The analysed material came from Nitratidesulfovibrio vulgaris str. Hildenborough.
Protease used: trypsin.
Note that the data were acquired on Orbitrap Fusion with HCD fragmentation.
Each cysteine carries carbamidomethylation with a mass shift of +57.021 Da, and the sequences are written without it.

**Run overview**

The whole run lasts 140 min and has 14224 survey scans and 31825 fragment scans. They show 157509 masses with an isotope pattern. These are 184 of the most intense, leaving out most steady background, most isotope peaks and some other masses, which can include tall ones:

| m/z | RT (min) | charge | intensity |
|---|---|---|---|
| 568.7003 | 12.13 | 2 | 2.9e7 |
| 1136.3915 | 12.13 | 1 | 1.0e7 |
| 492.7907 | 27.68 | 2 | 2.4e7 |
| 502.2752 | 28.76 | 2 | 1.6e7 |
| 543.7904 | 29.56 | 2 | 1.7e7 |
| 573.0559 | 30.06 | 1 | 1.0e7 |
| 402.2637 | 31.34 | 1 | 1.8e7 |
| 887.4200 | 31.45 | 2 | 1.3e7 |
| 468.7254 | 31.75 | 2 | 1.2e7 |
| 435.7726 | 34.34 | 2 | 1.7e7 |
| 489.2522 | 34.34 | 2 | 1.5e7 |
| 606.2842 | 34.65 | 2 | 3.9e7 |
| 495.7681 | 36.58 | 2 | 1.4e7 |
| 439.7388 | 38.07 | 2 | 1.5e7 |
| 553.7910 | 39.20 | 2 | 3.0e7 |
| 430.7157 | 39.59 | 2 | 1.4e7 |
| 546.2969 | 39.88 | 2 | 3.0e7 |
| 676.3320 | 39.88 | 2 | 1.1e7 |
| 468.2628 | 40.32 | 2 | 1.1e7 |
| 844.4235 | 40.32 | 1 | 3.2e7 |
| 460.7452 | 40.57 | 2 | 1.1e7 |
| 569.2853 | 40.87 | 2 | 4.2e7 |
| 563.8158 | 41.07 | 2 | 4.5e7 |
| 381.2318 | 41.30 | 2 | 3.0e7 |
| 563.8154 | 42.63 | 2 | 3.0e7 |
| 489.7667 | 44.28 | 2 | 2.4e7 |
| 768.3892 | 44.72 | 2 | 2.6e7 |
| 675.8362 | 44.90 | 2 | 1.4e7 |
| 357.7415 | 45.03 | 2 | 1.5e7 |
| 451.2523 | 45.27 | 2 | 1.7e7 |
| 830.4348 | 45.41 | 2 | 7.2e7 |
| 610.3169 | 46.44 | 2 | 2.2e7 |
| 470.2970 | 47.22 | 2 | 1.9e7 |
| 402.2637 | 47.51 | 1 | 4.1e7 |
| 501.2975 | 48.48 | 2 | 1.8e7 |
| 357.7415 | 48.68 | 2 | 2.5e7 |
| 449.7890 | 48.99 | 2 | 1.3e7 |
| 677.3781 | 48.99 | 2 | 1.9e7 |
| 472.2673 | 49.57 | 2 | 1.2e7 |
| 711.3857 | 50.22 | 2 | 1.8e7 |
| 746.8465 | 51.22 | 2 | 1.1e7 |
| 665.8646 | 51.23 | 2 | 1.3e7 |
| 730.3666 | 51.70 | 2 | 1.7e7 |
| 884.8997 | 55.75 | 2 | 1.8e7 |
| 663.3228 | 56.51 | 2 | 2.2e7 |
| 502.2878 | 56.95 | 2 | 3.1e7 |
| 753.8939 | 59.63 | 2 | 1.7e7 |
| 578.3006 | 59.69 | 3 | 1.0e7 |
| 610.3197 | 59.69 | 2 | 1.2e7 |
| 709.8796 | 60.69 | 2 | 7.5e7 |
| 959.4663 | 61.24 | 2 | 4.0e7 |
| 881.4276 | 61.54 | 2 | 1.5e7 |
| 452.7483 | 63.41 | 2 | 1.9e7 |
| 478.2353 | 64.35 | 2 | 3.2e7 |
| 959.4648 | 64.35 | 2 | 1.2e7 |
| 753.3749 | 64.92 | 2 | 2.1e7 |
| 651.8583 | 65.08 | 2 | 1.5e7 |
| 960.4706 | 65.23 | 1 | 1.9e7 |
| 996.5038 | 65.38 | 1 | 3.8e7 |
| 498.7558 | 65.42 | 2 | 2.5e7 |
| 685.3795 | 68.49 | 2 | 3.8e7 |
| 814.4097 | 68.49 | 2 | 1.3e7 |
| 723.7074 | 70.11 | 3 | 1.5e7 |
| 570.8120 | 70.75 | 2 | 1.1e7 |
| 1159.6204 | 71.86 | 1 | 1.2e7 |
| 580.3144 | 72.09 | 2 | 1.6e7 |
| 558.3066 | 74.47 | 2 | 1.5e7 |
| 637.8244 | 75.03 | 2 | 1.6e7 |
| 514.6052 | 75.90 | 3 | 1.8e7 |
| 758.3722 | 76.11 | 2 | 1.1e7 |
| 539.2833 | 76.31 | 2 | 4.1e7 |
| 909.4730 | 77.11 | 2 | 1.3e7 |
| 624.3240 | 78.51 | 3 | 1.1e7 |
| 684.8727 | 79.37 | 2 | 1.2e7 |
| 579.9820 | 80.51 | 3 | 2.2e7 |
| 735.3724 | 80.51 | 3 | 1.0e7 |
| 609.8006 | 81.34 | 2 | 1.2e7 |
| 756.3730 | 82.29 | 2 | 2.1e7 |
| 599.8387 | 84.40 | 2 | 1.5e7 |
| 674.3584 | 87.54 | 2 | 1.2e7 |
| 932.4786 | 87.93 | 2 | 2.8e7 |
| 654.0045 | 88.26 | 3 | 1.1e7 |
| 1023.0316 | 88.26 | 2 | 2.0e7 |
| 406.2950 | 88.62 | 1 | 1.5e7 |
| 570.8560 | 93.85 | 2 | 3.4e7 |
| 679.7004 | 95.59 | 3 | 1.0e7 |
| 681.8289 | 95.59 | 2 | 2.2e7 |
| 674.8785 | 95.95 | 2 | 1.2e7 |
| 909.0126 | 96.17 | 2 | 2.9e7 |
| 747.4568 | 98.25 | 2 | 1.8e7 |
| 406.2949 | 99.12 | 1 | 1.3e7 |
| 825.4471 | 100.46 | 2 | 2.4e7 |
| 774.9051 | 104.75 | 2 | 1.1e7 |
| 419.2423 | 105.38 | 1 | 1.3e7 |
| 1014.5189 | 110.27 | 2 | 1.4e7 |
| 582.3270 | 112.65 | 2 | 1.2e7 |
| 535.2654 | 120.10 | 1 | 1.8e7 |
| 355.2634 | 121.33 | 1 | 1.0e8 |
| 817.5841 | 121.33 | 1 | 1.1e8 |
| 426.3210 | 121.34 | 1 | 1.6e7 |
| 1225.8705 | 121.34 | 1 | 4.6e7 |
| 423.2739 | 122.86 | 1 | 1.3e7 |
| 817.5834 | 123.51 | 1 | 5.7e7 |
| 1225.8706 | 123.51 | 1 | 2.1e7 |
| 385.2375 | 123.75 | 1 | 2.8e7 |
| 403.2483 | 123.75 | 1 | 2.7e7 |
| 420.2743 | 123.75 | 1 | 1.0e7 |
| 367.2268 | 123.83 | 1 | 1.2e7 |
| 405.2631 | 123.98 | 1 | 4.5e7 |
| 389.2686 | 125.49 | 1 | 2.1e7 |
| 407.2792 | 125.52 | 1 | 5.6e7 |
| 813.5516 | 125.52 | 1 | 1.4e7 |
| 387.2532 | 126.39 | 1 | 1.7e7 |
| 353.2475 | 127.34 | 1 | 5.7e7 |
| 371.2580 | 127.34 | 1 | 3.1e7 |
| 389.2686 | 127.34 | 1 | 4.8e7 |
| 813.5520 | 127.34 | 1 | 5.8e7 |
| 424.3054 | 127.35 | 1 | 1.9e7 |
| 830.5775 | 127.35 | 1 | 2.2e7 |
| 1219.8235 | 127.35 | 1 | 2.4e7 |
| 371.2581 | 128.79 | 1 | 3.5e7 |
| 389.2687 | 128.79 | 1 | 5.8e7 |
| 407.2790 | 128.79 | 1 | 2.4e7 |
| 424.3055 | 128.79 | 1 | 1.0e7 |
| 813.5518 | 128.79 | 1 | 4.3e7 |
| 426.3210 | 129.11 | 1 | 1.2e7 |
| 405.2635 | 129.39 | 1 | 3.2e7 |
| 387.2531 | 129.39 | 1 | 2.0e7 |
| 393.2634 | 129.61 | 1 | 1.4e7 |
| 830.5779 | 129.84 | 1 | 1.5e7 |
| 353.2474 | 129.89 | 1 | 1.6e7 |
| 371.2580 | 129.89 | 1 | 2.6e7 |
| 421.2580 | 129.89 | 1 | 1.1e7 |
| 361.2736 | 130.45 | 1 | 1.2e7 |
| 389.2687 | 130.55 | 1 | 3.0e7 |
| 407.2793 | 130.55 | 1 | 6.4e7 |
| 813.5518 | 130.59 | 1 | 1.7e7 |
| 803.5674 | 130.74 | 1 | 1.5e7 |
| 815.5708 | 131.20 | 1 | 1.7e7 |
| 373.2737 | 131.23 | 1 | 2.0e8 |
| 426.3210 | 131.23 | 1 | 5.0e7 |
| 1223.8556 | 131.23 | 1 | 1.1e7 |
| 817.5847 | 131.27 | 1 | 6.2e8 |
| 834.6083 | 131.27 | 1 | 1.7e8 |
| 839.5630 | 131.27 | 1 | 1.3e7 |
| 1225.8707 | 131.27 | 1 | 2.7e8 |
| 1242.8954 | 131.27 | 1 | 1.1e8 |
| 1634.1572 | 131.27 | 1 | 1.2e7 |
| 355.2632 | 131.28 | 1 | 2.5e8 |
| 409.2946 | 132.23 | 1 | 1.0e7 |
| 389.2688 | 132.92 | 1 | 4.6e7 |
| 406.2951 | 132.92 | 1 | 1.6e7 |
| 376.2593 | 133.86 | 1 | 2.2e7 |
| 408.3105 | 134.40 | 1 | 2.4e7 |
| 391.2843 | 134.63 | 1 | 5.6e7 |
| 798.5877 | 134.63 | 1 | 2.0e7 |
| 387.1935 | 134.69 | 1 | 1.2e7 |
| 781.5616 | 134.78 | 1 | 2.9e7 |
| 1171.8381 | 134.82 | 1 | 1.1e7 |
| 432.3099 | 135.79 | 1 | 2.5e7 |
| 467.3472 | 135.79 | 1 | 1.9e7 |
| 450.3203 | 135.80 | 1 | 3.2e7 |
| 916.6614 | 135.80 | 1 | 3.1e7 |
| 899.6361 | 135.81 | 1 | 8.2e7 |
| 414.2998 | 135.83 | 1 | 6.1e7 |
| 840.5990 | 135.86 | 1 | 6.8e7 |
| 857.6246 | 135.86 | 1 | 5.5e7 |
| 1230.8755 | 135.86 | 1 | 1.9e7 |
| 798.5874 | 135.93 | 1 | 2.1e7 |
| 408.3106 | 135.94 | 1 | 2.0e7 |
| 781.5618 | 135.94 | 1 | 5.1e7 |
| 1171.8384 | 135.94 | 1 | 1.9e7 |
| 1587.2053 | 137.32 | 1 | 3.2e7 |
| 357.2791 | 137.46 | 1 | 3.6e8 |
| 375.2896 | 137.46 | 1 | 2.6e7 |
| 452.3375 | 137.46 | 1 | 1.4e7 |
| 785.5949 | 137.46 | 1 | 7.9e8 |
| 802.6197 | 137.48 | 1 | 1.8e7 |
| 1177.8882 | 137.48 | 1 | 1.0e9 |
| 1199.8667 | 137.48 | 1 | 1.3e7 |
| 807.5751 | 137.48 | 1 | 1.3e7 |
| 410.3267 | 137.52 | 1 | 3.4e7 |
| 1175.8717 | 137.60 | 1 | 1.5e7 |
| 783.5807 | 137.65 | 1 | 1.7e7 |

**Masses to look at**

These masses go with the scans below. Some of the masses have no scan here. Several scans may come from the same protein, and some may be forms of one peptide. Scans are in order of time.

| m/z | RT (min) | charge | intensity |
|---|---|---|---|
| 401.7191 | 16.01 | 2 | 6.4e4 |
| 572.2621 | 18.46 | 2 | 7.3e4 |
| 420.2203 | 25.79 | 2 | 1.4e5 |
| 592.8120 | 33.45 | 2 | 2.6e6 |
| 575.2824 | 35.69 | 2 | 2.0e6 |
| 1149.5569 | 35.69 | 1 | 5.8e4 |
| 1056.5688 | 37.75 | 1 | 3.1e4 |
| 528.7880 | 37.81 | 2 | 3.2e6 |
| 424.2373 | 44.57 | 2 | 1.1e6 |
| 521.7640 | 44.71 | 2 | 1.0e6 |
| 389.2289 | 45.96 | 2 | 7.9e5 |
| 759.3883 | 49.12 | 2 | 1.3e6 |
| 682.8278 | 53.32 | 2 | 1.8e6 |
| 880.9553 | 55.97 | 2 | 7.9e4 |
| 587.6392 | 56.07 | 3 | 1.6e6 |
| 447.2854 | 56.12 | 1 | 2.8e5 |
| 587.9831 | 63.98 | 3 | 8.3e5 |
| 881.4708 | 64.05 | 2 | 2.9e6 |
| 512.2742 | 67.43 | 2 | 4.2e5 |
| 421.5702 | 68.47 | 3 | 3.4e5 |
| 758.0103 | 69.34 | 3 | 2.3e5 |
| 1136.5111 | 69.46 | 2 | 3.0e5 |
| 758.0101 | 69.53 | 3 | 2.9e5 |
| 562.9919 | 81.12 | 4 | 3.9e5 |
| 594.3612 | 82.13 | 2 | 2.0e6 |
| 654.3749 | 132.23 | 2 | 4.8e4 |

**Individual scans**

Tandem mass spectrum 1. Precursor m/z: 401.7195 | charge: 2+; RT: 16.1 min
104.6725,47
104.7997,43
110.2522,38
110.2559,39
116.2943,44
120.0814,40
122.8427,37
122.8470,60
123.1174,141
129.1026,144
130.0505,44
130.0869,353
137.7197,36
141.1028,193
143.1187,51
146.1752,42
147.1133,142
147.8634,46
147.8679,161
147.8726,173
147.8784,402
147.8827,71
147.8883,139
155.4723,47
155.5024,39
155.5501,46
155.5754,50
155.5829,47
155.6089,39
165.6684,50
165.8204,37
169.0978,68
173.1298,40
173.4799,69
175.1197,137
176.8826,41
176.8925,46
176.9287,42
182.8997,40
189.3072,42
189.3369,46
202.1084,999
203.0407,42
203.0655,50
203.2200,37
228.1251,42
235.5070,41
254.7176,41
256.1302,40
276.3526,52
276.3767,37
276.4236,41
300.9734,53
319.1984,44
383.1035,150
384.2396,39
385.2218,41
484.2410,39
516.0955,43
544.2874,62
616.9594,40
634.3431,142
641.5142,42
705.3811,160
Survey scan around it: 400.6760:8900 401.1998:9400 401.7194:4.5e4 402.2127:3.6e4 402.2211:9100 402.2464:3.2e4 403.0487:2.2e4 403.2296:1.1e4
Plausible peptides:
1. PASIDTAK, probability 0.98
Source protein: D-lactate dehydrogenase (cytochrome) (DVU_0253, Q72FG1)
Fragment matches: y1-H2O+ (129.1026); y1-NH3+ (130.0869); a2+ (141.1028); y1+ (147.1133); b2+ (169.0978); b3+ (256.1302); y3+ (319.1984); b5+ (484.2410); y6+ (634.3431); y7+ (705.3811)

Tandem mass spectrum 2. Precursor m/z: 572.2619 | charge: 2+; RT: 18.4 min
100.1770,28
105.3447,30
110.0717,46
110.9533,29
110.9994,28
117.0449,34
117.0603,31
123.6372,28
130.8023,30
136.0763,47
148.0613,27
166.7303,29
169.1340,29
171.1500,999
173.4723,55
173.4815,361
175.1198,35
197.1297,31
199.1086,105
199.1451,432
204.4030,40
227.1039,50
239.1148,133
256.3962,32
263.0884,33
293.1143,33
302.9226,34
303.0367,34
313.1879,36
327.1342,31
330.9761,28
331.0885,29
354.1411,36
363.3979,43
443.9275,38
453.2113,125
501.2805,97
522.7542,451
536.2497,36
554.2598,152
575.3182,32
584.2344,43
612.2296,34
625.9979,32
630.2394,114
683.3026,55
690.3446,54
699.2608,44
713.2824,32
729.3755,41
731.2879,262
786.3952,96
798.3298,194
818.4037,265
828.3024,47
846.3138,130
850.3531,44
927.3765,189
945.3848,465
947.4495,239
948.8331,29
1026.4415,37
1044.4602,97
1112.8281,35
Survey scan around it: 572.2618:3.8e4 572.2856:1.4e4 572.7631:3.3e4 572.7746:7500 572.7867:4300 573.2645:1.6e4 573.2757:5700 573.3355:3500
Plausible peptides:
1. VVVDTHTEDE, probability 0.99
Source protein: D-lactate dehydrogenase (cytochrome) (DVU_0253, Q72FG1)
Fragment matches: imm H (110.0717); y1+ (148.0613); a2+ (171.1500); b2+ (199.1451); internal TH (239.1148); y2+ (263.0884); internal DTH (354.1411); internal VDTH (453.2113); y5-H2O+ (612.2296); y5+ (630.2394); y6-H2O+ (713.2824); y6+ (731.2879); y7-H2O+ (828.3024); y7+ (846.3138); y8-H2O+ (927.3765); y8+ (945.3848); y9-H2O+ (1026.4415); y9+ (1044.4602)

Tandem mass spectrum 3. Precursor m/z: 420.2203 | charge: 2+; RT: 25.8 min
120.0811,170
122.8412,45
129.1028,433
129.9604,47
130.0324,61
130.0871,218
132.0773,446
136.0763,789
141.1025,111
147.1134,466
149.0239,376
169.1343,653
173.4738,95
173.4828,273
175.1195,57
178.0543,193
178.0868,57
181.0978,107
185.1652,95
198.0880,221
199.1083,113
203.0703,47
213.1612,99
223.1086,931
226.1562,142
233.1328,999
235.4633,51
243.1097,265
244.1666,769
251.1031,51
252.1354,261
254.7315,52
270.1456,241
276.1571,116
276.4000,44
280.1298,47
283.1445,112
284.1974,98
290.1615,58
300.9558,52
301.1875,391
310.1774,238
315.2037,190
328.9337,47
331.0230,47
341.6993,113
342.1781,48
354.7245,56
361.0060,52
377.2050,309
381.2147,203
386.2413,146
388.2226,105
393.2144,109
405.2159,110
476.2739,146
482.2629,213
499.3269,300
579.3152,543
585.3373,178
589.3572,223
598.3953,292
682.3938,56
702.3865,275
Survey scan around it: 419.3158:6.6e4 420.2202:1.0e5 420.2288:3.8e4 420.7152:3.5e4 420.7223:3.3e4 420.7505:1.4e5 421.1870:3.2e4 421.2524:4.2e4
Plausible peptides:
1. M[+15.9949]LPTAYK, probability 0.99
Source protein: D-lactate dehydrogenase (cytochrome) (DVU_0253, Q72FG1)
Fragment matches: y1-H2O+ (129.1028); y1-NH3+ (130.0871); imm Y (136.0763); y1+ (147.1134); a2+ (233.1328); internal PTA-H2O (252.1354); internal PTA (270.1456); y5++ (290.1615); y2+ (310.1774); y3+ (381.2147); precursor-CH4SO++ (388.2226); y4+ (482.2629); y5+ (579.3152)

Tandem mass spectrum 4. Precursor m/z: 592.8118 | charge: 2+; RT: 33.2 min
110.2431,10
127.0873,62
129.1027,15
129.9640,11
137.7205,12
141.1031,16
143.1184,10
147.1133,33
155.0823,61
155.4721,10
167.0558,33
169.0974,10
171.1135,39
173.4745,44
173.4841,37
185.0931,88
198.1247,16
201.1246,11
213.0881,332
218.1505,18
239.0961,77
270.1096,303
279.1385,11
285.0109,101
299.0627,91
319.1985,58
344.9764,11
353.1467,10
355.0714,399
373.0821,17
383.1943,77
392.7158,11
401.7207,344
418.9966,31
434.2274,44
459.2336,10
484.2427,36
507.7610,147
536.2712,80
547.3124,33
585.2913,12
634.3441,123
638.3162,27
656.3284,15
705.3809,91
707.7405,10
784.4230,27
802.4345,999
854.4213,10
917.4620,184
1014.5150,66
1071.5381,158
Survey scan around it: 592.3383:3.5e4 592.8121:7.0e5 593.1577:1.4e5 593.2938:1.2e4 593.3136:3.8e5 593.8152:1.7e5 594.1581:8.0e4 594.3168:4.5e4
Against scan 1, the neutral mass is about 382.18 Da heavier. Shared peaks include that scan's y1+, y3+, y6+ and y7+. Shifted by that mass: that scan's b3+ to 638.3162 (b7+ here).
Plausible peptides:
1. IGPDPASIDTAK, probability 0.99
Source protein: D-lactate dehydrogenase (cytochrome) (DVU_0253, Q72FG1)
Fragment matches: internal GP-CO (127.0873); y1-H2O+ (129.1027); internal PA-CO (141.1031); a2+ (143.1184); y1+ (147.1133); internal GP (155.0823); internal PA (169.0974); b2+ (171.1135); internal PD-CO (185.0931); y2-NH3+ (201.1246); internal PD (213.0881); y2+ (218.1505); internal GPD (270.1096); y3+ (319.1985); b4+ (383.1943); y8-H2O++ (392.7158); y8++ (401.7207); y4+ (434.2274); y9++ (459.2336); internal PASID (484.2427); y10++ (507.7610); y11++ (536.2712); y5+ (547.3124); internal PASIDT (585.2913); y6+ (634.3441); b7+ (638.3162); y7+ (705.3809); y8-H2O+ (784.4230); y8+ (802.4345); y9+ (917.4620); y10+ (1014.5150); y11+ (1071.5381)

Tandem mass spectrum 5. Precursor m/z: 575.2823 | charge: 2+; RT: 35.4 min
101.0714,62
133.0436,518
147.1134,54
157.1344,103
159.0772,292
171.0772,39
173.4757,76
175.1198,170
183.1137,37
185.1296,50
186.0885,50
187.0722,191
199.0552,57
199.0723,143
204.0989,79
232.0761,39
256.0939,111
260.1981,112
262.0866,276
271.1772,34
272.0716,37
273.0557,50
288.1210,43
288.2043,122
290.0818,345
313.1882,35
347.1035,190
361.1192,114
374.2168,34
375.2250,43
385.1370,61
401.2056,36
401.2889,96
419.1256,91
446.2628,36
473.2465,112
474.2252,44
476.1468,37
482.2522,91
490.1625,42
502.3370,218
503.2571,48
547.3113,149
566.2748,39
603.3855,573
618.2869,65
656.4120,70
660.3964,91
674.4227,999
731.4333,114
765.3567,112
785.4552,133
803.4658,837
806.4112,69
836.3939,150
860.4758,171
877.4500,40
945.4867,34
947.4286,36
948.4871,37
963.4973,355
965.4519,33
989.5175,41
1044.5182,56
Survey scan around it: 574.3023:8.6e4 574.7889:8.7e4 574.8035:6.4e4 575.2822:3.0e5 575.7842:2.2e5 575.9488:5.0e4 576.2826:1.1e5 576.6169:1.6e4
Plausible peptides:
1. DACEATTILR, probability 0.99
Source protein: D-lactate dehydrogenase (cytochrome) (DVU_0253, Q72FG1)
Fragment matches: imm C(cam) (133.0436); a2+ (159.0772); y1+ (175.1198); b2+ (187.0722); internal AC (232.0761); internal CE-CO (262.0866); y2-NH3+ (271.1772); internal CE-H2O (272.0716); y2+ (288.2043); internal CE (290.0818); b3+ (347.1035); internal ACE (361.1192); y3+ (401.2889); y8-H2O++ (473.2465); b4+ (476.1468); y8++ (482.2522); y4+ (502.3370); precursor-H2O++ (566.2748); y5+ (603.3855); y6-H2O+ (656.4120); y6+ (674.4227); y7-H2O+ (785.4552); y7+ (803.4658); y8-H2O+ (945.4867); y8+ (963.4973)
Likely interfering peptide: ALQAFDEAQR [z=2] - b2+ (185.1296); b3+ (313.1882); y3+ (374.2168); y4+ (503.2571); y5+ (618.2869); y6+ (765.3567); y7+ (836.3939)

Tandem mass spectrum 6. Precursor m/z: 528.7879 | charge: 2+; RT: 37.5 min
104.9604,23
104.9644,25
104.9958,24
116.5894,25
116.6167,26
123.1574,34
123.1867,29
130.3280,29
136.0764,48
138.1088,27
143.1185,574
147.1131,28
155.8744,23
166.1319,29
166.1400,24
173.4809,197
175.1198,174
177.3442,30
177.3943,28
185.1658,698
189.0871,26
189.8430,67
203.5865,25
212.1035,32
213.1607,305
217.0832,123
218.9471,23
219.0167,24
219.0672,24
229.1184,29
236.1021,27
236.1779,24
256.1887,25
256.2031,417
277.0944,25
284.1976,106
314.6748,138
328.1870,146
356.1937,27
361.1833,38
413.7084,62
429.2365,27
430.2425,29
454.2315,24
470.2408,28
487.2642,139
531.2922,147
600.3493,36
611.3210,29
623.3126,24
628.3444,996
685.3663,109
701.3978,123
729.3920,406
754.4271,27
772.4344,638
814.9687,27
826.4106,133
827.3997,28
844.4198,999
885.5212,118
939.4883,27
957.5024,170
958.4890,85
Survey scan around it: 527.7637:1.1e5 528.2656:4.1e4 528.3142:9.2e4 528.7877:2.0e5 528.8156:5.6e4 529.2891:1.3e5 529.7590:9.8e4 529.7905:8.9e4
Plausible peptides:
1. VLDTPGLADR, probability 0.99
Source protein: D-lactate dehydrogenase (cytochrome) (DVU_0253, Q72FG1)
Fragment matches: y1+ (175.1198); a2+ (185.1658); internal DT-CO (189.0871); b2+ (213.1607); internal DT (217.0832); internal LD (229.1184); y6++ (314.6748); b3+ (328.1870); y7-H2O++ (356.1937); y3+ (361.1833); y8-H2O++ (413.7084); b4+ (429.2365); internal PGLAD (454.2315); y5+ (531.2922); y6-NH3+ (611.3210); y6+ (628.3444); y7+ (729.3920); y8-H2O+ (826.4106); y8-NH3+ (827.3997); y8+ (844.4198); y9-H2O+ (939.4883); y9+ (957.5024)

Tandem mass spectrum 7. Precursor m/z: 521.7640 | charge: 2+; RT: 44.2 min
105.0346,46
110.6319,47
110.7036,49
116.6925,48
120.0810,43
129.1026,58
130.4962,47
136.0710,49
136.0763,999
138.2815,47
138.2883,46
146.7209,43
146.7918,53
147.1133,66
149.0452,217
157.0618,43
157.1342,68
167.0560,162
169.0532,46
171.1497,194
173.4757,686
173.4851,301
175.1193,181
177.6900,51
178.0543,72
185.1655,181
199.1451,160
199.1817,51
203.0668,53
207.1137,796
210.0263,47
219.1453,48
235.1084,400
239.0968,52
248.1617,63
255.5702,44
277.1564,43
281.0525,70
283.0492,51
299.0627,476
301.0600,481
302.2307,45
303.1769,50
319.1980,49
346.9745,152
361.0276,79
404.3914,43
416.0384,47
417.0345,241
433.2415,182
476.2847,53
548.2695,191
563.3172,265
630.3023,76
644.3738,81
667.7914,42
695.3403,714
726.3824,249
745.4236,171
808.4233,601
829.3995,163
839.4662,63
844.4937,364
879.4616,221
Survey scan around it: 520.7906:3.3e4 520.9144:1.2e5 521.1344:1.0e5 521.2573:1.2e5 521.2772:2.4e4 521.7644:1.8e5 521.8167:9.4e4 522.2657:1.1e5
Plausible peptides:
1. YAIFDNATK, probability 0.99
Source protein: D-lactate dehydrogenase (cytochrome) (DVU_0253, Q72FG1)
Fragment matches: imm F (120.0810); y1-H2O+ (129.1026); imm Y (136.0763); y1+ (147.1133); a2+ (207.1137); b2+ (235.1084); y2+ (248.1617); y3+ (319.1980); y4+ (433.2415); y5+ (548.2695); y6+ (695.3403); y7+ (808.4233); y8+ (879.4616)
Likely interfering peptide: SDLYSSLTR [z=2] - y1+ (175.1193); b2+ (203.0668); y4+ (476.2847); y5+ (563.3172); y6+ (726.3824); y7+ (839.4662)

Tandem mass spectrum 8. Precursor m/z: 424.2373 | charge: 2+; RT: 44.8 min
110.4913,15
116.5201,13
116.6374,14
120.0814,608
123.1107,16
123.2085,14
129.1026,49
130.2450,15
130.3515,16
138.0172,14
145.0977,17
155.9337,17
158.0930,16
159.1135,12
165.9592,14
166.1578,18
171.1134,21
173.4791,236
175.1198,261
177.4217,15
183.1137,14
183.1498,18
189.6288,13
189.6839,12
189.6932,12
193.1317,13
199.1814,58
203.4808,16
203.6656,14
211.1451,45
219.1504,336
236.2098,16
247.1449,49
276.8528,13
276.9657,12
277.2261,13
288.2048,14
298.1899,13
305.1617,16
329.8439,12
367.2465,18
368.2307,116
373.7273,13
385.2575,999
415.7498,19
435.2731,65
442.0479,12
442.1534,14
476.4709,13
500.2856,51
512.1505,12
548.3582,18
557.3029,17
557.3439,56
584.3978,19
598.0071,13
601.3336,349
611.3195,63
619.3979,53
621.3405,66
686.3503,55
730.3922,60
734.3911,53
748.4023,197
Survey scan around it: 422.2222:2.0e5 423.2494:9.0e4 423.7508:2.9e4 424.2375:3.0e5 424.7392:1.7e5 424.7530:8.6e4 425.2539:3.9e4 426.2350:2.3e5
Plausible peptides:
1. VFTDPLR, probability 0.99
Source protein: D-lactate dehydrogenase (cytochrome) (DVU_0253, Q72FG1)
Fragment matches: imm F (120.0814); y1-NH3+ (158.0930); y1+ (175.1198); internal PL-CO (183.1498); internal PL (211.1451); a2+ (219.1504); b2+ (247.1449); y2+ (288.2048); y3-H2O+ (367.2465); y3-NH3+ (368.2307); y3+ (385.2575); y4+ (500.2856); y5+ (601.3336); y6-H2O+ (730.3922); y6+ (748.4023)

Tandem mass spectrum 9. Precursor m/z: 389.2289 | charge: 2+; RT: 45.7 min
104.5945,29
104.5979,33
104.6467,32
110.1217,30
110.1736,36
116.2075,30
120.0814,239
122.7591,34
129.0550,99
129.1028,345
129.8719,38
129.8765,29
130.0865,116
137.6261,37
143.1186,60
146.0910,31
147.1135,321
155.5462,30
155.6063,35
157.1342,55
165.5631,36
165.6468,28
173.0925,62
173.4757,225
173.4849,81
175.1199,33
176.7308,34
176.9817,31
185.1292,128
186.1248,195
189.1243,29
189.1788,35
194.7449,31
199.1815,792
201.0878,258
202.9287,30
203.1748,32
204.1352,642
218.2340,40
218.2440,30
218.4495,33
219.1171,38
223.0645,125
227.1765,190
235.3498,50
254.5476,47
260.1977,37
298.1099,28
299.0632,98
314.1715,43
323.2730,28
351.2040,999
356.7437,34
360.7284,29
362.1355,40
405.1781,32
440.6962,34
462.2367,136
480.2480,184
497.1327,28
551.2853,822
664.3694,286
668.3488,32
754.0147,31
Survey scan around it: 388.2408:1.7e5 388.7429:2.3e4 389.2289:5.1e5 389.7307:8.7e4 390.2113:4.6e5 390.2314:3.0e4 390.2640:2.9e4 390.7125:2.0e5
Plausible peptides:
1. LLAEFGK, probability 0.98
Source protein: D-lactate dehydrogenase (cytochrome) (DVU_0253, Q72FG1)
Fragment matches: imm F (120.0814); y1-H2O+ (129.1028); y1-NH3+ (130.0865); y1+ (147.1135); internal LA-CO (157.1342); internal AE-CO (173.0925); internal LA (185.1292); y2-H2O+ (186.1248); a2+ (199.1815); internal AE (201.0878); y2+ (204.1352); b2+ (227.1765); internal LAE (314.1715); y3+ (351.2040); internal AEFG (405.1781); y4-H2O+ (462.2367); y4+ (480.2480); y5+ (551.2853); y6+ (664.3694)

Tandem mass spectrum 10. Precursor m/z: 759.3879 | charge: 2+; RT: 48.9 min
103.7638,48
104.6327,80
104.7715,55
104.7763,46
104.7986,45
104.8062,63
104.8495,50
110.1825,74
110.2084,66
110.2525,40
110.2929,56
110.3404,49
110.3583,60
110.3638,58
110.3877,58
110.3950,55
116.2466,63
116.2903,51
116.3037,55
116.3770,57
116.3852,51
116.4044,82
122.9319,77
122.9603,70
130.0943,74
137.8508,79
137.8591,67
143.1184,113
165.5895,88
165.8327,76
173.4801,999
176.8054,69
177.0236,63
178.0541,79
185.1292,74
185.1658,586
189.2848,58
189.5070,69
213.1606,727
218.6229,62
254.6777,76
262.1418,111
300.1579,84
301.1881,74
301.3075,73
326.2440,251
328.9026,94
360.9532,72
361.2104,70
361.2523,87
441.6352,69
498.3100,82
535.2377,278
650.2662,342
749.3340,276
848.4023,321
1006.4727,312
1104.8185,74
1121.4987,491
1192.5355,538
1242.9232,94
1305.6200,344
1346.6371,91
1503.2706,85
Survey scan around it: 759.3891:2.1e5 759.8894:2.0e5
Plausible peptides:
1. LVLADGTVVDTGDDK, probability 0.99
Source protein: D-lactate dehydrogenase (cytochrome) (DVU_0253, Q72FG1)
Fragment matches: internal LA (185.1292); a2+ (185.1658); b2+ (213.1606); y2+ (262.1418); internal LAD (300.1579); b3+ (326.2440); y5+ (535.2377); y6+ (650.2662); y7+ (749.3340); y8+ (848.4023); y10+ (1006.4727); y11+ (1121.4987); y12+ (1192.5355); y13+ (1305.6200)

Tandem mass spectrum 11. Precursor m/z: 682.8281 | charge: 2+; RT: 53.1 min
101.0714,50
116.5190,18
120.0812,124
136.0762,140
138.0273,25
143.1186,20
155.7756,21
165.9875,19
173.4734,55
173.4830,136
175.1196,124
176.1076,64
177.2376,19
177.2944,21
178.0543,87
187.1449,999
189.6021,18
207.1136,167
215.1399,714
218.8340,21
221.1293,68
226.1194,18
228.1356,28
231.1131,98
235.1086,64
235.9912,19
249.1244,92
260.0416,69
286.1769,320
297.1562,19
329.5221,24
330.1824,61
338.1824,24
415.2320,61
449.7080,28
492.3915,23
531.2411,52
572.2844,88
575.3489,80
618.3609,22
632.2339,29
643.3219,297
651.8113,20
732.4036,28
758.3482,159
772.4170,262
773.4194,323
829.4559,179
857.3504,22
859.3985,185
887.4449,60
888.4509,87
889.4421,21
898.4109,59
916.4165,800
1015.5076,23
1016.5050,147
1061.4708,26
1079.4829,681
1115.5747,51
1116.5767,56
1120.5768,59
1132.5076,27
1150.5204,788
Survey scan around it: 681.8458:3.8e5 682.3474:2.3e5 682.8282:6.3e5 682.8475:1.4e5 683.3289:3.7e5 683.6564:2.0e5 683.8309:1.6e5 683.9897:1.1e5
Plausible peptides:
1. TLAYGTDASFYR, probability 0.99
Source protein: D-lactate dehydrogenase (cytochrome) (DVU_0253, Q72FG1)
Fragment matches: imm F (120.0812); imm Y (136.0762); y1+ (175.1196); a2+ (187.1449); internal AY-CO (207.1136); b2+ (215.1399); internal AY (235.1086); b3+ (286.1769); y2+ (338.1824); y8-H2O++ (449.7080); y9-H2O++ (531.2411); y4+ (572.2844); y5+ (643.3219); y6+ (758.3482); y7+ (859.3985); y8-H2O+ (898.4109); y8+ (916.4165); y9-H2O+ (1061.4708); y9+ (1079.4829); y10-H2O+ (1132.5076); y10+ (1150.5204)

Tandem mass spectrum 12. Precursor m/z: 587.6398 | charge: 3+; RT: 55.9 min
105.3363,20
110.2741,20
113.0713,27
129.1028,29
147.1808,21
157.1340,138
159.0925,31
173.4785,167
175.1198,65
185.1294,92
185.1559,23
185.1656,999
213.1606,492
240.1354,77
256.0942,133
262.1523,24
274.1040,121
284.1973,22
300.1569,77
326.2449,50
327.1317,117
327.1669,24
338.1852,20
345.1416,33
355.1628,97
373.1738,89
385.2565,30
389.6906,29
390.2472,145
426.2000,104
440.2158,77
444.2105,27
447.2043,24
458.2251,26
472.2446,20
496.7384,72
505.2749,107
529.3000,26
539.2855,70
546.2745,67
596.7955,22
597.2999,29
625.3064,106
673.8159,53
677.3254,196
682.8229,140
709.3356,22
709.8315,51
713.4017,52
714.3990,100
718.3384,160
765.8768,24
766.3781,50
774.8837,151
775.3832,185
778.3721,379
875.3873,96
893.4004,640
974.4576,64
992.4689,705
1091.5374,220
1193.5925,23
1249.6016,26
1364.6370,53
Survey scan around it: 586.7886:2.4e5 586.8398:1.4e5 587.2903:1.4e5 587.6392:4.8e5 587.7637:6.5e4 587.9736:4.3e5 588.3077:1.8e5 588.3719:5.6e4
Against scan 10, the neutral mass is about 243.14 Da heavier. The peaks in common include scan 10's b2+ and b3+. Shifted by that mass: scan 10's y2+ to 505.2749 (y4+ here), y5+ to 778.3721 (y7+ here), y6+ to 893.4004 (y8+ here), y7+ to 992.4689 (y9+ here), y8+ to 1091.5374 (y10+ here).
Plausible peptides:
1. LVLADGTVVDTGDDKSR, probability 0.99
Source protein: D-lactate dehydrogenase (cytochrome) (DVU_0253, Q72FG1)
Fragment matches: internal LA-CO (157.1340); y1+ (175.1198); internal LA (185.1294); a2+ (185.1656); b2+ (213.1606); internal DGT-H2O (256.0942); y2+ (262.1523); internal DGT (274.1040); internal VLA (284.1973); internal LAD (300.1569); b3+ (326.2449); internal ADGT (345.1416); internal DGTV (373.1738); y7++ (389.6906); y3+ (390.2472); y8++ (447.2043); y9++ (496.7384); y4+ (505.2749); y10++ (546.2745); y11++ (596.7955); y11++ 13C (597.2999); y12++ (625.3064); y13-H2O++ (673.8159); y6+ (677.3254); y13++ (682.8229); y14-H2O++ (709.3356); y14-NH3++ (709.8315); y14++ (718.3384); y15-H2O++ (765.8768); y15++ (774.8837); y15++ 13C (775.3832); y7+ (778.3721); y8-H2O+ (875.3873); y8+ (893.4004); y9-H2O+ (974.4576); y9+ (992.4689); y10+ (1091.5374); y12+ (1249.6016); y13+ (1364.6370)

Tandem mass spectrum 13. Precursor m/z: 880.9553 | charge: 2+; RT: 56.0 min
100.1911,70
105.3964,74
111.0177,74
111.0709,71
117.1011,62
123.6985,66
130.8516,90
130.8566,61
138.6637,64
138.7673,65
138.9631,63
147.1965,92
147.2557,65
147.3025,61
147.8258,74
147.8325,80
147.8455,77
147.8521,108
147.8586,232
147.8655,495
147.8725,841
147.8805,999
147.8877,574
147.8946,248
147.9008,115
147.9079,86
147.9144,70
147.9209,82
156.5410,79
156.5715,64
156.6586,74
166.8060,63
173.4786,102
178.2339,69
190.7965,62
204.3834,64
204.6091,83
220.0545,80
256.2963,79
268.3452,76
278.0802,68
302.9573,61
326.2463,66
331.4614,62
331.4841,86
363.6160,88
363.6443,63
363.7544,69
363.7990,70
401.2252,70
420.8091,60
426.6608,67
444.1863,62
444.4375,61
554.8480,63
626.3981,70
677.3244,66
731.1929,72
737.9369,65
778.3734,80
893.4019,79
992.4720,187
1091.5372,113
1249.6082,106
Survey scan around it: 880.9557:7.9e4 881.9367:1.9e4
The same neutral mass as scan 12, at another charge and at about the same time. Recurring here: that scan's b3+, y6+, y7+, y8+, y9+, y10+ and y12+.
Plausible peptides:
1. LVLADGTVVDTGDDKSR, probability 0.90
Source protein: D-lactate dehydrogenase (cytochrome) (DVU_0253, Q72FG1)
Fragment matches: b3+ (326.2463); y6+ (677.3244); y7+ (778.3734); y8+ (893.4019); y9+ (992.4720); y10+ (1091.5372); y12+ (1249.6082)

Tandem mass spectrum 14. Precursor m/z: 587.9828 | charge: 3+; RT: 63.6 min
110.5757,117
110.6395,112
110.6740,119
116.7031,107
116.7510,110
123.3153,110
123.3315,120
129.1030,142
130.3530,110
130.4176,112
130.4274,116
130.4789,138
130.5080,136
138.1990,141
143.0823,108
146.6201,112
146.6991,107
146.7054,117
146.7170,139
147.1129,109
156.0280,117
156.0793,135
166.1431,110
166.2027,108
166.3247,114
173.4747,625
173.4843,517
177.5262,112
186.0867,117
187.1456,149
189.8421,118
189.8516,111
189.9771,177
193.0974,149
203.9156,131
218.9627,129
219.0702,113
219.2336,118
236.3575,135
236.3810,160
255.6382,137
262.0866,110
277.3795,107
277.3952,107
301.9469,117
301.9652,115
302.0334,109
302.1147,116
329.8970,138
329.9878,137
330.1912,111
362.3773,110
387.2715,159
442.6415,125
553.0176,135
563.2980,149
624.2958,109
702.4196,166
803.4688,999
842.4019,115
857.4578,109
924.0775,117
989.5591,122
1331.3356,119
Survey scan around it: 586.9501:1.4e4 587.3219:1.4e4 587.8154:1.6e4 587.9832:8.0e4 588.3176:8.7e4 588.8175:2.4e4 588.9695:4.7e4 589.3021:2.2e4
Plausible peptides:
1. AAGTSLSGQSVTDSILVR, probability 0.90
Source protein: D-lactate dehydrogenase (cytochrome) (DVU_0253, Q72FG1)
Fragment matches: b2+ (143.0823); y3+ (387.2715); y6+ (702.4196); y7+ (803.4688); b10-H2O+ (842.4019); y9+ (989.5591)

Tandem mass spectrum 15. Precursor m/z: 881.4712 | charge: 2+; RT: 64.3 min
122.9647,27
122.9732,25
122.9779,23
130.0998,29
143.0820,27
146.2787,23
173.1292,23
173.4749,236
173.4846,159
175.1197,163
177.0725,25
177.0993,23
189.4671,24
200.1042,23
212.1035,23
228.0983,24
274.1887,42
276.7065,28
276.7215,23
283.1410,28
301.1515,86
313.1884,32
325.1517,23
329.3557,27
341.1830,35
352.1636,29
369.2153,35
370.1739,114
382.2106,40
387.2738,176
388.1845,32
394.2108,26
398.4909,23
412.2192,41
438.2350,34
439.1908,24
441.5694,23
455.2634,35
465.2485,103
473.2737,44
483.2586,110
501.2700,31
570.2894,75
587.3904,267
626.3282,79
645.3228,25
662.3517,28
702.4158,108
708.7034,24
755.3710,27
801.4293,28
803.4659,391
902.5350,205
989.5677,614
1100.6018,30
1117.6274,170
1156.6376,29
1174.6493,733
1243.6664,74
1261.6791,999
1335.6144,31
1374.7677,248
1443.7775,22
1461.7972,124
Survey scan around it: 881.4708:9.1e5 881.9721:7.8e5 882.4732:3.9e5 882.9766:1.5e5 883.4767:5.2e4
The same neutral mass as scan 14, in a different charge state. The peaks in common include scan 14's b2+, y3+, y6+, y7+ and y9+.
Plausible peptides:
1. AAGTSLSGQSVTDSILVR, probability 0.99
Source protein: D-lactate dehydrogenase (cytochrome) (DVU_0253, Q72FG1)
Fragment matches: b2+ (143.0820); y1+ (175.1197); b3+ (200.1042); y2+ (274.1887); b4-H2O+ (283.1410); b4+ (301.1515); b5-H2O+ (370.1739); y3+ (387.2738); b5+ (388.1845); a6+ (473.2737); b6-H2O+ (483.2586); b6+ (501.2700); b7-H2O+ (570.2894); y5+ (587.3904); b8+ (645.3228); y6+ (702.4158); b9-H2O+ (755.3710); y16-H2O++ (801.4293); y7+ (803.4659); y8+ (902.5350); y9+ (989.5677); y10-NH3+ (1100.6018); y10+ (1117.6274); y11-H2O+ (1156.6376); y11+ (1174.6493); y12-H2O+ (1243.6664); y12+ (1261.6791); y13+ (1374.7677); y14-H2O+ (1443.7775); y14+ (1461.7972)

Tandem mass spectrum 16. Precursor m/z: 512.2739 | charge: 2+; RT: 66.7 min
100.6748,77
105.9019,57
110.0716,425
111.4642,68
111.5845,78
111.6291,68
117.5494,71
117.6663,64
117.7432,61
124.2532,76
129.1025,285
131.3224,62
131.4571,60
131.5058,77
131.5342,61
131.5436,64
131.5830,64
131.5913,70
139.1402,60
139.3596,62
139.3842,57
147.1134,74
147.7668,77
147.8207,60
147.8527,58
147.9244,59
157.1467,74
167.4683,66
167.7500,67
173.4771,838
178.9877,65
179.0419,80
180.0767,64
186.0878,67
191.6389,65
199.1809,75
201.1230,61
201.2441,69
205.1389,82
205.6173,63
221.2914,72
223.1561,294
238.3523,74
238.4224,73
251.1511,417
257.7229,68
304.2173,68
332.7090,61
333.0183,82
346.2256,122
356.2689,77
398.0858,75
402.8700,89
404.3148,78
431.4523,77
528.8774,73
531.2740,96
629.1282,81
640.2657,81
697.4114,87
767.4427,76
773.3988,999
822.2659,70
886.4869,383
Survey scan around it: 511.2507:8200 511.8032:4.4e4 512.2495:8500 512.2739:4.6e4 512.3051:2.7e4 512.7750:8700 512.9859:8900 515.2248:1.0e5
Plausible peptides:
1. HLLECVPR, probability 0.85
Source protein: D-lactate dehydrogenase (cytochrome) (DVU_0253, Q72FG1)
Fragment matches: imm H (110.0716); a2+ (223.1561); b2+ (251.1511); b3-H2O+ (346.2256); y4+ (531.2740); y6+ (773.3988); y7+ (886.4869)

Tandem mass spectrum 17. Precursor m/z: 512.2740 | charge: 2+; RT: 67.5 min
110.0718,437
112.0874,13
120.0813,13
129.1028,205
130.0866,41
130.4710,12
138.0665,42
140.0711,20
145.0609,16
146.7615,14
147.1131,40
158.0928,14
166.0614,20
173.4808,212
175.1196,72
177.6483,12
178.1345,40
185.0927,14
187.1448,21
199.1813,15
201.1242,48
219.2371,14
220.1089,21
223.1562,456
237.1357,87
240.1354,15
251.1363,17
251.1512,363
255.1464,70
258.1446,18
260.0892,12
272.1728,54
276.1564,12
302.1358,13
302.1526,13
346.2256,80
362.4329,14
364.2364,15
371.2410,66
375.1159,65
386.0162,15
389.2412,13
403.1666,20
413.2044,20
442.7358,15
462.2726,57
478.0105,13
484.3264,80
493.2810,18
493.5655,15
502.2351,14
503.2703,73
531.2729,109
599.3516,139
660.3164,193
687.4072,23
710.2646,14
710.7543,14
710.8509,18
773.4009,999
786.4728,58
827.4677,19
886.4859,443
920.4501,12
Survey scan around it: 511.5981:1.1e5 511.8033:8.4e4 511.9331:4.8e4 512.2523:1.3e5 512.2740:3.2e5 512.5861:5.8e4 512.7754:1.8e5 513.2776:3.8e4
The same precursor as scan 16. Recurring here: scan 16's b2+, y4+, y6+ and y7+.
Plausible peptides:
1. HLLECVPR, probability 0.99
Source protein: D-lactate dehydrogenase (cytochrome) (DVU_0253, Q72FG1)
Fragment matches: imm H (110.0718); imm R-NH3 (112.0874); y1-NH3+ (158.0928); y1+ (175.1196); a2+ (223.1562); b2+ (251.1512); y2-NH3+ (255.1464); y2+ (272.1728); b3-H2O+ (346.2256); b3+ (364.2364); y3+ (371.2410); internal LEC (403.1666); b4+ (493.2810); internal LECV (502.2351); precursor-H2O++ (503.2703); y4+ (531.2729); y5+ (660.3164); y6+ (773.4009); y7+ (886.4859)

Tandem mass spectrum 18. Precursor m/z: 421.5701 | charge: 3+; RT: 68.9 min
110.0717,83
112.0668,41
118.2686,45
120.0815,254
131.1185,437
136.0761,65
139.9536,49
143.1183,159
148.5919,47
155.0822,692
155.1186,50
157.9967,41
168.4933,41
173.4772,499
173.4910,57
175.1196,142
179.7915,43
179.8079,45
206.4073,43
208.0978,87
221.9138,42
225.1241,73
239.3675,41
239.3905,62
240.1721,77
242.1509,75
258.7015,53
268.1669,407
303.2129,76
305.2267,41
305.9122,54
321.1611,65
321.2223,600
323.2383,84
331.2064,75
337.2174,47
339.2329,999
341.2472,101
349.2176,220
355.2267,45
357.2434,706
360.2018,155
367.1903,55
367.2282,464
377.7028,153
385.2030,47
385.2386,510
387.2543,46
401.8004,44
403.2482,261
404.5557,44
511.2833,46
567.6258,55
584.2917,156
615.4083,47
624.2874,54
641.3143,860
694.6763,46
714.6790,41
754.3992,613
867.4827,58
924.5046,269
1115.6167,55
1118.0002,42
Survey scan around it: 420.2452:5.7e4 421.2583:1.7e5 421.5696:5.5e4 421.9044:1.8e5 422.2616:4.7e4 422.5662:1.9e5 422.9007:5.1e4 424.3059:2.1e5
Plausible peptides:
1. LQPGIIGSHANR, probability 0.99
Source protein: D-lactate dehydrogenase (cytochrome) (DVU_0253, Q72FG1)
Fragment matches: imm H (110.0717); y1+ (175.1196); b2-NH3+ (225.1241); b2+ (242.1509); internal PGI (268.1669); y6++ (321.1611); y3+ (360.2018); y7++ (377.7028); y10++ (511.2833); y5+ (584.2917); y6-NH3+ (624.2874); y6+ (641.3143); y7+ (754.3992); y8+ (867.4827); y9+ (924.5046)

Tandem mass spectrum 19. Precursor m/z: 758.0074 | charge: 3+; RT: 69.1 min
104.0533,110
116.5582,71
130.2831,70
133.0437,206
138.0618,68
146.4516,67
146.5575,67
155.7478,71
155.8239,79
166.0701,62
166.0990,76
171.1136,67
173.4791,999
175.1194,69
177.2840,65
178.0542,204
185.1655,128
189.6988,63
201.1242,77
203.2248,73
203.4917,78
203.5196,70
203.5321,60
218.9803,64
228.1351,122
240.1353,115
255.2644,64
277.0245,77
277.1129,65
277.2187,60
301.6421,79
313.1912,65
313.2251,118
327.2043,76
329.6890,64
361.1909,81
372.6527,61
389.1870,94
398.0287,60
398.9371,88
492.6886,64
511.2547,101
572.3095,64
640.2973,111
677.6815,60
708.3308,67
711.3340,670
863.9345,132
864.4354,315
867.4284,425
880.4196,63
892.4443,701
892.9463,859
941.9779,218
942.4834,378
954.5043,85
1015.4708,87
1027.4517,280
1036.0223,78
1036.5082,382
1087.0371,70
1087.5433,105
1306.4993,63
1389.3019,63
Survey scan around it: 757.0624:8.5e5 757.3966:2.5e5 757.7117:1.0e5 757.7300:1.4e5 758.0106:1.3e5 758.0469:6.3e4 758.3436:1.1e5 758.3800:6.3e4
Plausible peptides:
1. IGGIVANNASGMCCGVAENSYK, probability 0.90
Source protein: D-lactate dehydrogenase (cytochrome) (DVU_0253, Q72FG1)
Fragment matches: imm M (104.0533); imm C(cam) (133.0437); b2+ (171.1136); b3+ (228.1351); internal GGIV (327.2043); y4+ (511.2547); y5+ (640.2973); y6+ (711.3340); y8+ (867.4284); b11+ (954.5043); y9+ (1027.4517)

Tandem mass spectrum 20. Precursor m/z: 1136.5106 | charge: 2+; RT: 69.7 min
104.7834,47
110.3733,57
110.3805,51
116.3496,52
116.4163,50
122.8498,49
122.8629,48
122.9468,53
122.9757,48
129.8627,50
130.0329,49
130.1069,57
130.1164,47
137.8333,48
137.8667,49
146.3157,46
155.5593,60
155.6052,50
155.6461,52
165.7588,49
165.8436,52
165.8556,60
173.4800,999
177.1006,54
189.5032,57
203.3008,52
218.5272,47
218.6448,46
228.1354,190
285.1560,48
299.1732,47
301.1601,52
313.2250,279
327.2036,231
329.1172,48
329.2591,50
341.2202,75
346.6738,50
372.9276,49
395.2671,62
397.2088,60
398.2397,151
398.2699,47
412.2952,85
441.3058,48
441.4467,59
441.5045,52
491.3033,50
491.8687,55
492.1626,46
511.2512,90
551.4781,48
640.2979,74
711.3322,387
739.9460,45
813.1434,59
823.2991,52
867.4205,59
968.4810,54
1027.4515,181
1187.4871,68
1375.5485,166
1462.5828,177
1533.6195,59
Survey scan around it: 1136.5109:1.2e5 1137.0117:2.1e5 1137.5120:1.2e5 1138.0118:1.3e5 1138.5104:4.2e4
Same neutral mass as scan 19, at another charge. Recurring here: scan 19's b3+, y4+, y5+, y6+, y8+ and y9+.
Plausible peptides:
1. IGGIVANNASGMCCGVAENSYK, probability 0.99
Source protein: D-lactate dehydrogenase (cytochrome) (DVU_0253, Q72FG1)
Fragment matches: b3+ (228.1354); internal VAN (285.1560); a4+ (313.2250); internal GGIV (327.2036); b4+ (341.2202); y3+ (397.2088); internal IVAN (398.2397); y4+ (511.2512); y5+ (640.2979); y6+ (711.3322); y8+ (867.4205); y9+ (1027.4515); y10+ (1187.4871); y12+ (1375.5485); y13+ (1462.5828); y14+ (1533.6195)

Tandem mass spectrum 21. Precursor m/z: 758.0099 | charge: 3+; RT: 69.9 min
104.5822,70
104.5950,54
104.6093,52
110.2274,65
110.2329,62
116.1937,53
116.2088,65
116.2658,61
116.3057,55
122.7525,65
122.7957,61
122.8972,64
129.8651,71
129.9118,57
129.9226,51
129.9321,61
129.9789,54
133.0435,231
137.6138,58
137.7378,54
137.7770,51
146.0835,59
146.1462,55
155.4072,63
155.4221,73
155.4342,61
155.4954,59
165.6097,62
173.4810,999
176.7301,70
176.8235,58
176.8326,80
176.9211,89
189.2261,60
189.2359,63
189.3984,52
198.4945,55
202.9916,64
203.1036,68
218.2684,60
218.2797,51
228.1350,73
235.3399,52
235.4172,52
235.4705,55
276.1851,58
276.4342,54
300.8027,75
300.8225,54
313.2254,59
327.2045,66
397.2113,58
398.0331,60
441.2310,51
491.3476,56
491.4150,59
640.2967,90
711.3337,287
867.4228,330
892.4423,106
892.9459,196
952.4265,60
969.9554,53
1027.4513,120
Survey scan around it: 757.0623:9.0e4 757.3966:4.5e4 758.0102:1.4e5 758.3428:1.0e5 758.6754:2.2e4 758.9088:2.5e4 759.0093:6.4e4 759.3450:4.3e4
Same neutral mass as scan 20, at another charge and at about the same time. The peaks in common include scan 20's b3+, y3+, y5+, y6+, y8+ and y9+.
Plausible peptides:
1. IGGIVANNASGMCCGVAENSYK, probability 0.90
Source protein: D-lactate dehydrogenase (cytochrome) (DVU_0253, Q72FG1)
Fragment matches: imm C(cam) (133.0435); b3+ (228.1350); y3+ (397.2113); y5+ (640.2967); y6+ (711.3337); y8+ (867.4228); y9+ (1027.4513)

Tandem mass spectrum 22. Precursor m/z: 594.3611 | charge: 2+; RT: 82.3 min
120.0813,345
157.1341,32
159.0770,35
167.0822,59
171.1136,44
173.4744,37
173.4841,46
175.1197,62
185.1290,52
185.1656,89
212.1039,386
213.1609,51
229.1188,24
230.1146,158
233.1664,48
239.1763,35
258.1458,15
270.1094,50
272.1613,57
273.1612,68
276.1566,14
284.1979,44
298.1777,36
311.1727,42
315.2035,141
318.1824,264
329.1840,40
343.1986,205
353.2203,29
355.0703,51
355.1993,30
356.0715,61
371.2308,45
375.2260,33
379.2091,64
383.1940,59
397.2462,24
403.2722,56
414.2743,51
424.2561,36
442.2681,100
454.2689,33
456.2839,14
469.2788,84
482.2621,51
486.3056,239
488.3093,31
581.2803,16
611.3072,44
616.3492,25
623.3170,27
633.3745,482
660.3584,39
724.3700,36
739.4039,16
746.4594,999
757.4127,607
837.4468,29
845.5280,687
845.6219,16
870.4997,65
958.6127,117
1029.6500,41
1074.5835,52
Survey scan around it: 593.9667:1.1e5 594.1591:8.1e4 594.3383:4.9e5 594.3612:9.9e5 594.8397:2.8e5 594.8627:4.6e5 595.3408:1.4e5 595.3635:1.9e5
Plausible peptides:
1. ASALVIFPTIR, probability 0.99
Source protein: D-lactate dehydrogenase (cytochrome) (DVU_0253, Q72FG1)
Fragment matches: imm F (120.0813); internal AL-CO (157.1341); b2+ (159.0770); y1+ (175.1197); internal AL (185.1290); internal LV-CO (185.1656); b3-H2O+ (212.1039); internal LV (213.1609); b3+ (230.1146); internal SAL (272.1613); internal ALV (284.1979); a4+ (315.2035); b4+ (343.1986); internal SALV (371.2308); a5+ (414.2743); b5-H2O+ (424.2561); b5+ (442.2681); y4-NH3+ (469.2788); y4+ (486.3056); y5-NH3+ (616.3492); y5+ (633.3745); y6+ (746.4594); y7+ (845.5280); y8+ (958.6127); y9+ (1029.6500)
Likely interfering peptide: LGFLPGDLVEK [z=2] - b2+ (171.1136); y2+ (276.1566); b3+ (318.1824); y3+ (375.2260); y4+ (488.3093); y6+ (660.3584); y7+ (757.4127); y8+ (870.4997); y10+ (1074.5835)

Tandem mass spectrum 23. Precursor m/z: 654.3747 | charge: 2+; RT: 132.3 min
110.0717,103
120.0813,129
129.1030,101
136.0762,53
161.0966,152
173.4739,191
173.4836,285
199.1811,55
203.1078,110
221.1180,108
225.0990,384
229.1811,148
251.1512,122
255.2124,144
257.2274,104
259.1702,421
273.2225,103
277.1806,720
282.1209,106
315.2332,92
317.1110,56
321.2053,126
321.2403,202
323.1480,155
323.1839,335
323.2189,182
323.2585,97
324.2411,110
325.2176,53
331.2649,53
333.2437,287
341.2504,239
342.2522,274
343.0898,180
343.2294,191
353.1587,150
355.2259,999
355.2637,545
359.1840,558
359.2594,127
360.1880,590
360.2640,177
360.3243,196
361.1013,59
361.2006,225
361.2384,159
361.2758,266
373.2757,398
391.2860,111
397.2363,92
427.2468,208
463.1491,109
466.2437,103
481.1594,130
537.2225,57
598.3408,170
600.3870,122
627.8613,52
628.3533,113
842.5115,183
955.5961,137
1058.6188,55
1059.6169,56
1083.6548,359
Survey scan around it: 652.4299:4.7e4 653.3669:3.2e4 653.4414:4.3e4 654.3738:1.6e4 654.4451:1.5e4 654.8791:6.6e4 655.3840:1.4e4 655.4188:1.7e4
Plausible peptides:
1. SHGAILEGLAALR, probability 0.90
Source protein: D-lactate dehydrogenase (cytochrome) (DVU_0253, Q72FG1)
Fragment matches: imm H (110.0717); b2+ (225.0990); b3+ (282.1209); b4+ (353.1587); b5+ (466.2437); y6+ (600.3870); y8+ (842.5115); y9+ (955.5961); y11+ (1083.6548)

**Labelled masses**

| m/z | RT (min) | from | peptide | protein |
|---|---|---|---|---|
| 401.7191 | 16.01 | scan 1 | PASIDTAK | D-lactate dehydrogenase (cytochrome) (Q72FG1) |
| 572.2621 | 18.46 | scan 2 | VVVDTHTEDE | D-lactate dehydrogenase (cytochrome) (Q72FG1) |
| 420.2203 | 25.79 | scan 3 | M[+15.9949]LPTAYK | D-lactate dehydrogenase (cytochrome) (Q72FG1) |
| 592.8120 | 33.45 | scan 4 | IGPDPASIDTAK | D-lactate dehydrogenase (cytochrome) (Q72FG1) |
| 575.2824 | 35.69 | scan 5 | DACEATTILR | D-lactate dehydrogenase (cytochrome) (Q72FG1) |
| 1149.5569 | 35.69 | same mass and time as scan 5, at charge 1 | DACEATTILR | D-lactate dehydrogenase (cytochrome) (Q72FG1) |
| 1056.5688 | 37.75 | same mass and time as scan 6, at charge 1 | VLDTPGLADR | D-lactate dehydrogenase (cytochrome) (Q72FG1) |
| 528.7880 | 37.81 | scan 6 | VLDTPGLADR | D-lactate dehydrogenase (cytochrome) (Q72FG1) |
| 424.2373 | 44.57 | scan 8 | VFTDPLR | D-lactate dehydrogenase (cytochrome) (Q72FG1) |
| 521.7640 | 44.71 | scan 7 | YAIFDNATK | D-lactate dehydrogenase (cytochrome) (Q72FG1) |
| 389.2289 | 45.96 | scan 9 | LLAEFGK | D-lactate dehydrogenase (cytochrome) (Q72FG1) |
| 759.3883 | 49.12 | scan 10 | LVLADGTVVDTGDDK | D-lactate dehydrogenase (cytochrome) (Q72FG1) |
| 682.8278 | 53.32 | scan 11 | TLAYGTDASFYR | D-lactate dehydrogenase (cytochrome) (Q72FG1) |
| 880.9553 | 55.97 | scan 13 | LVLADGTVVDTGDDKSR | D-lactate dehydrogenase (cytochrome) (Q72FG1) |
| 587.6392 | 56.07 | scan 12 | LVLADGTVVDTGDDKSR | D-lactate dehydrogenase (cytochrome) (Q72FG1) |
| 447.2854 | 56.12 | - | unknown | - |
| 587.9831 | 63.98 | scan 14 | AAGTSLSGQSVTDSILVR | D-lactate dehydrogenase (cytochrome) (Q72FG1) |
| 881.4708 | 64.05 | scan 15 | AAGTSLSGQSVTDSILVR | D-lactate dehydrogenase (cytochrome) (Q72FG1) |
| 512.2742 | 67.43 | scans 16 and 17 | HLLECVPR | D-lactate dehydrogenase (cytochrome) (Q72FG1) |
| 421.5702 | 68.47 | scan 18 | LQPGIIGSHANR | D-lactate dehydrogenase (cytochrome) (Q72FG1) |
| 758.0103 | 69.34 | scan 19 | IGGIVANNASGMCCGVAENSYK | D-lactate dehydrogenase (cytochrome) (Q72FG1) |
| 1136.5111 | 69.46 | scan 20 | IGGIVANNASGMCCGVAENSYK | D-lactate dehydrogenase (cytochrome) (Q72FG1) |
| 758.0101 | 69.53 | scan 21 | IGGIVANNASGMCCGVAENSYK | D-lactate dehydrogenase (cytochrome) (Q72FG1) |
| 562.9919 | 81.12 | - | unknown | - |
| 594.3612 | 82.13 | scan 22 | ASALVIFPTIR | D-lactate dehydrogenase (cytochrome) (Q72FG1) |
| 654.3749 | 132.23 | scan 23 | SHGAILEGLAALR | D-lactate dehydrogenase (cytochrome) (Q72FG1) |

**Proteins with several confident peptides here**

- Scans 1, 2, 3, 4, 5, 6, 7, 8, 9, 10, 11, 12, 13, 14, 15, 16, 17, 18, 19, 20, 21, 22 and 23: 18 peptides of D-lactate dehydrogenase (cytochrome) (DVU_0253, Q72FG1). These scans cover residues 1-7, 12-19, 22-40, 45-54, 73-90, 98-106, 109-127, 129-162, 169-185, 191-203, 206-215 and 272-292 of its 941 residues.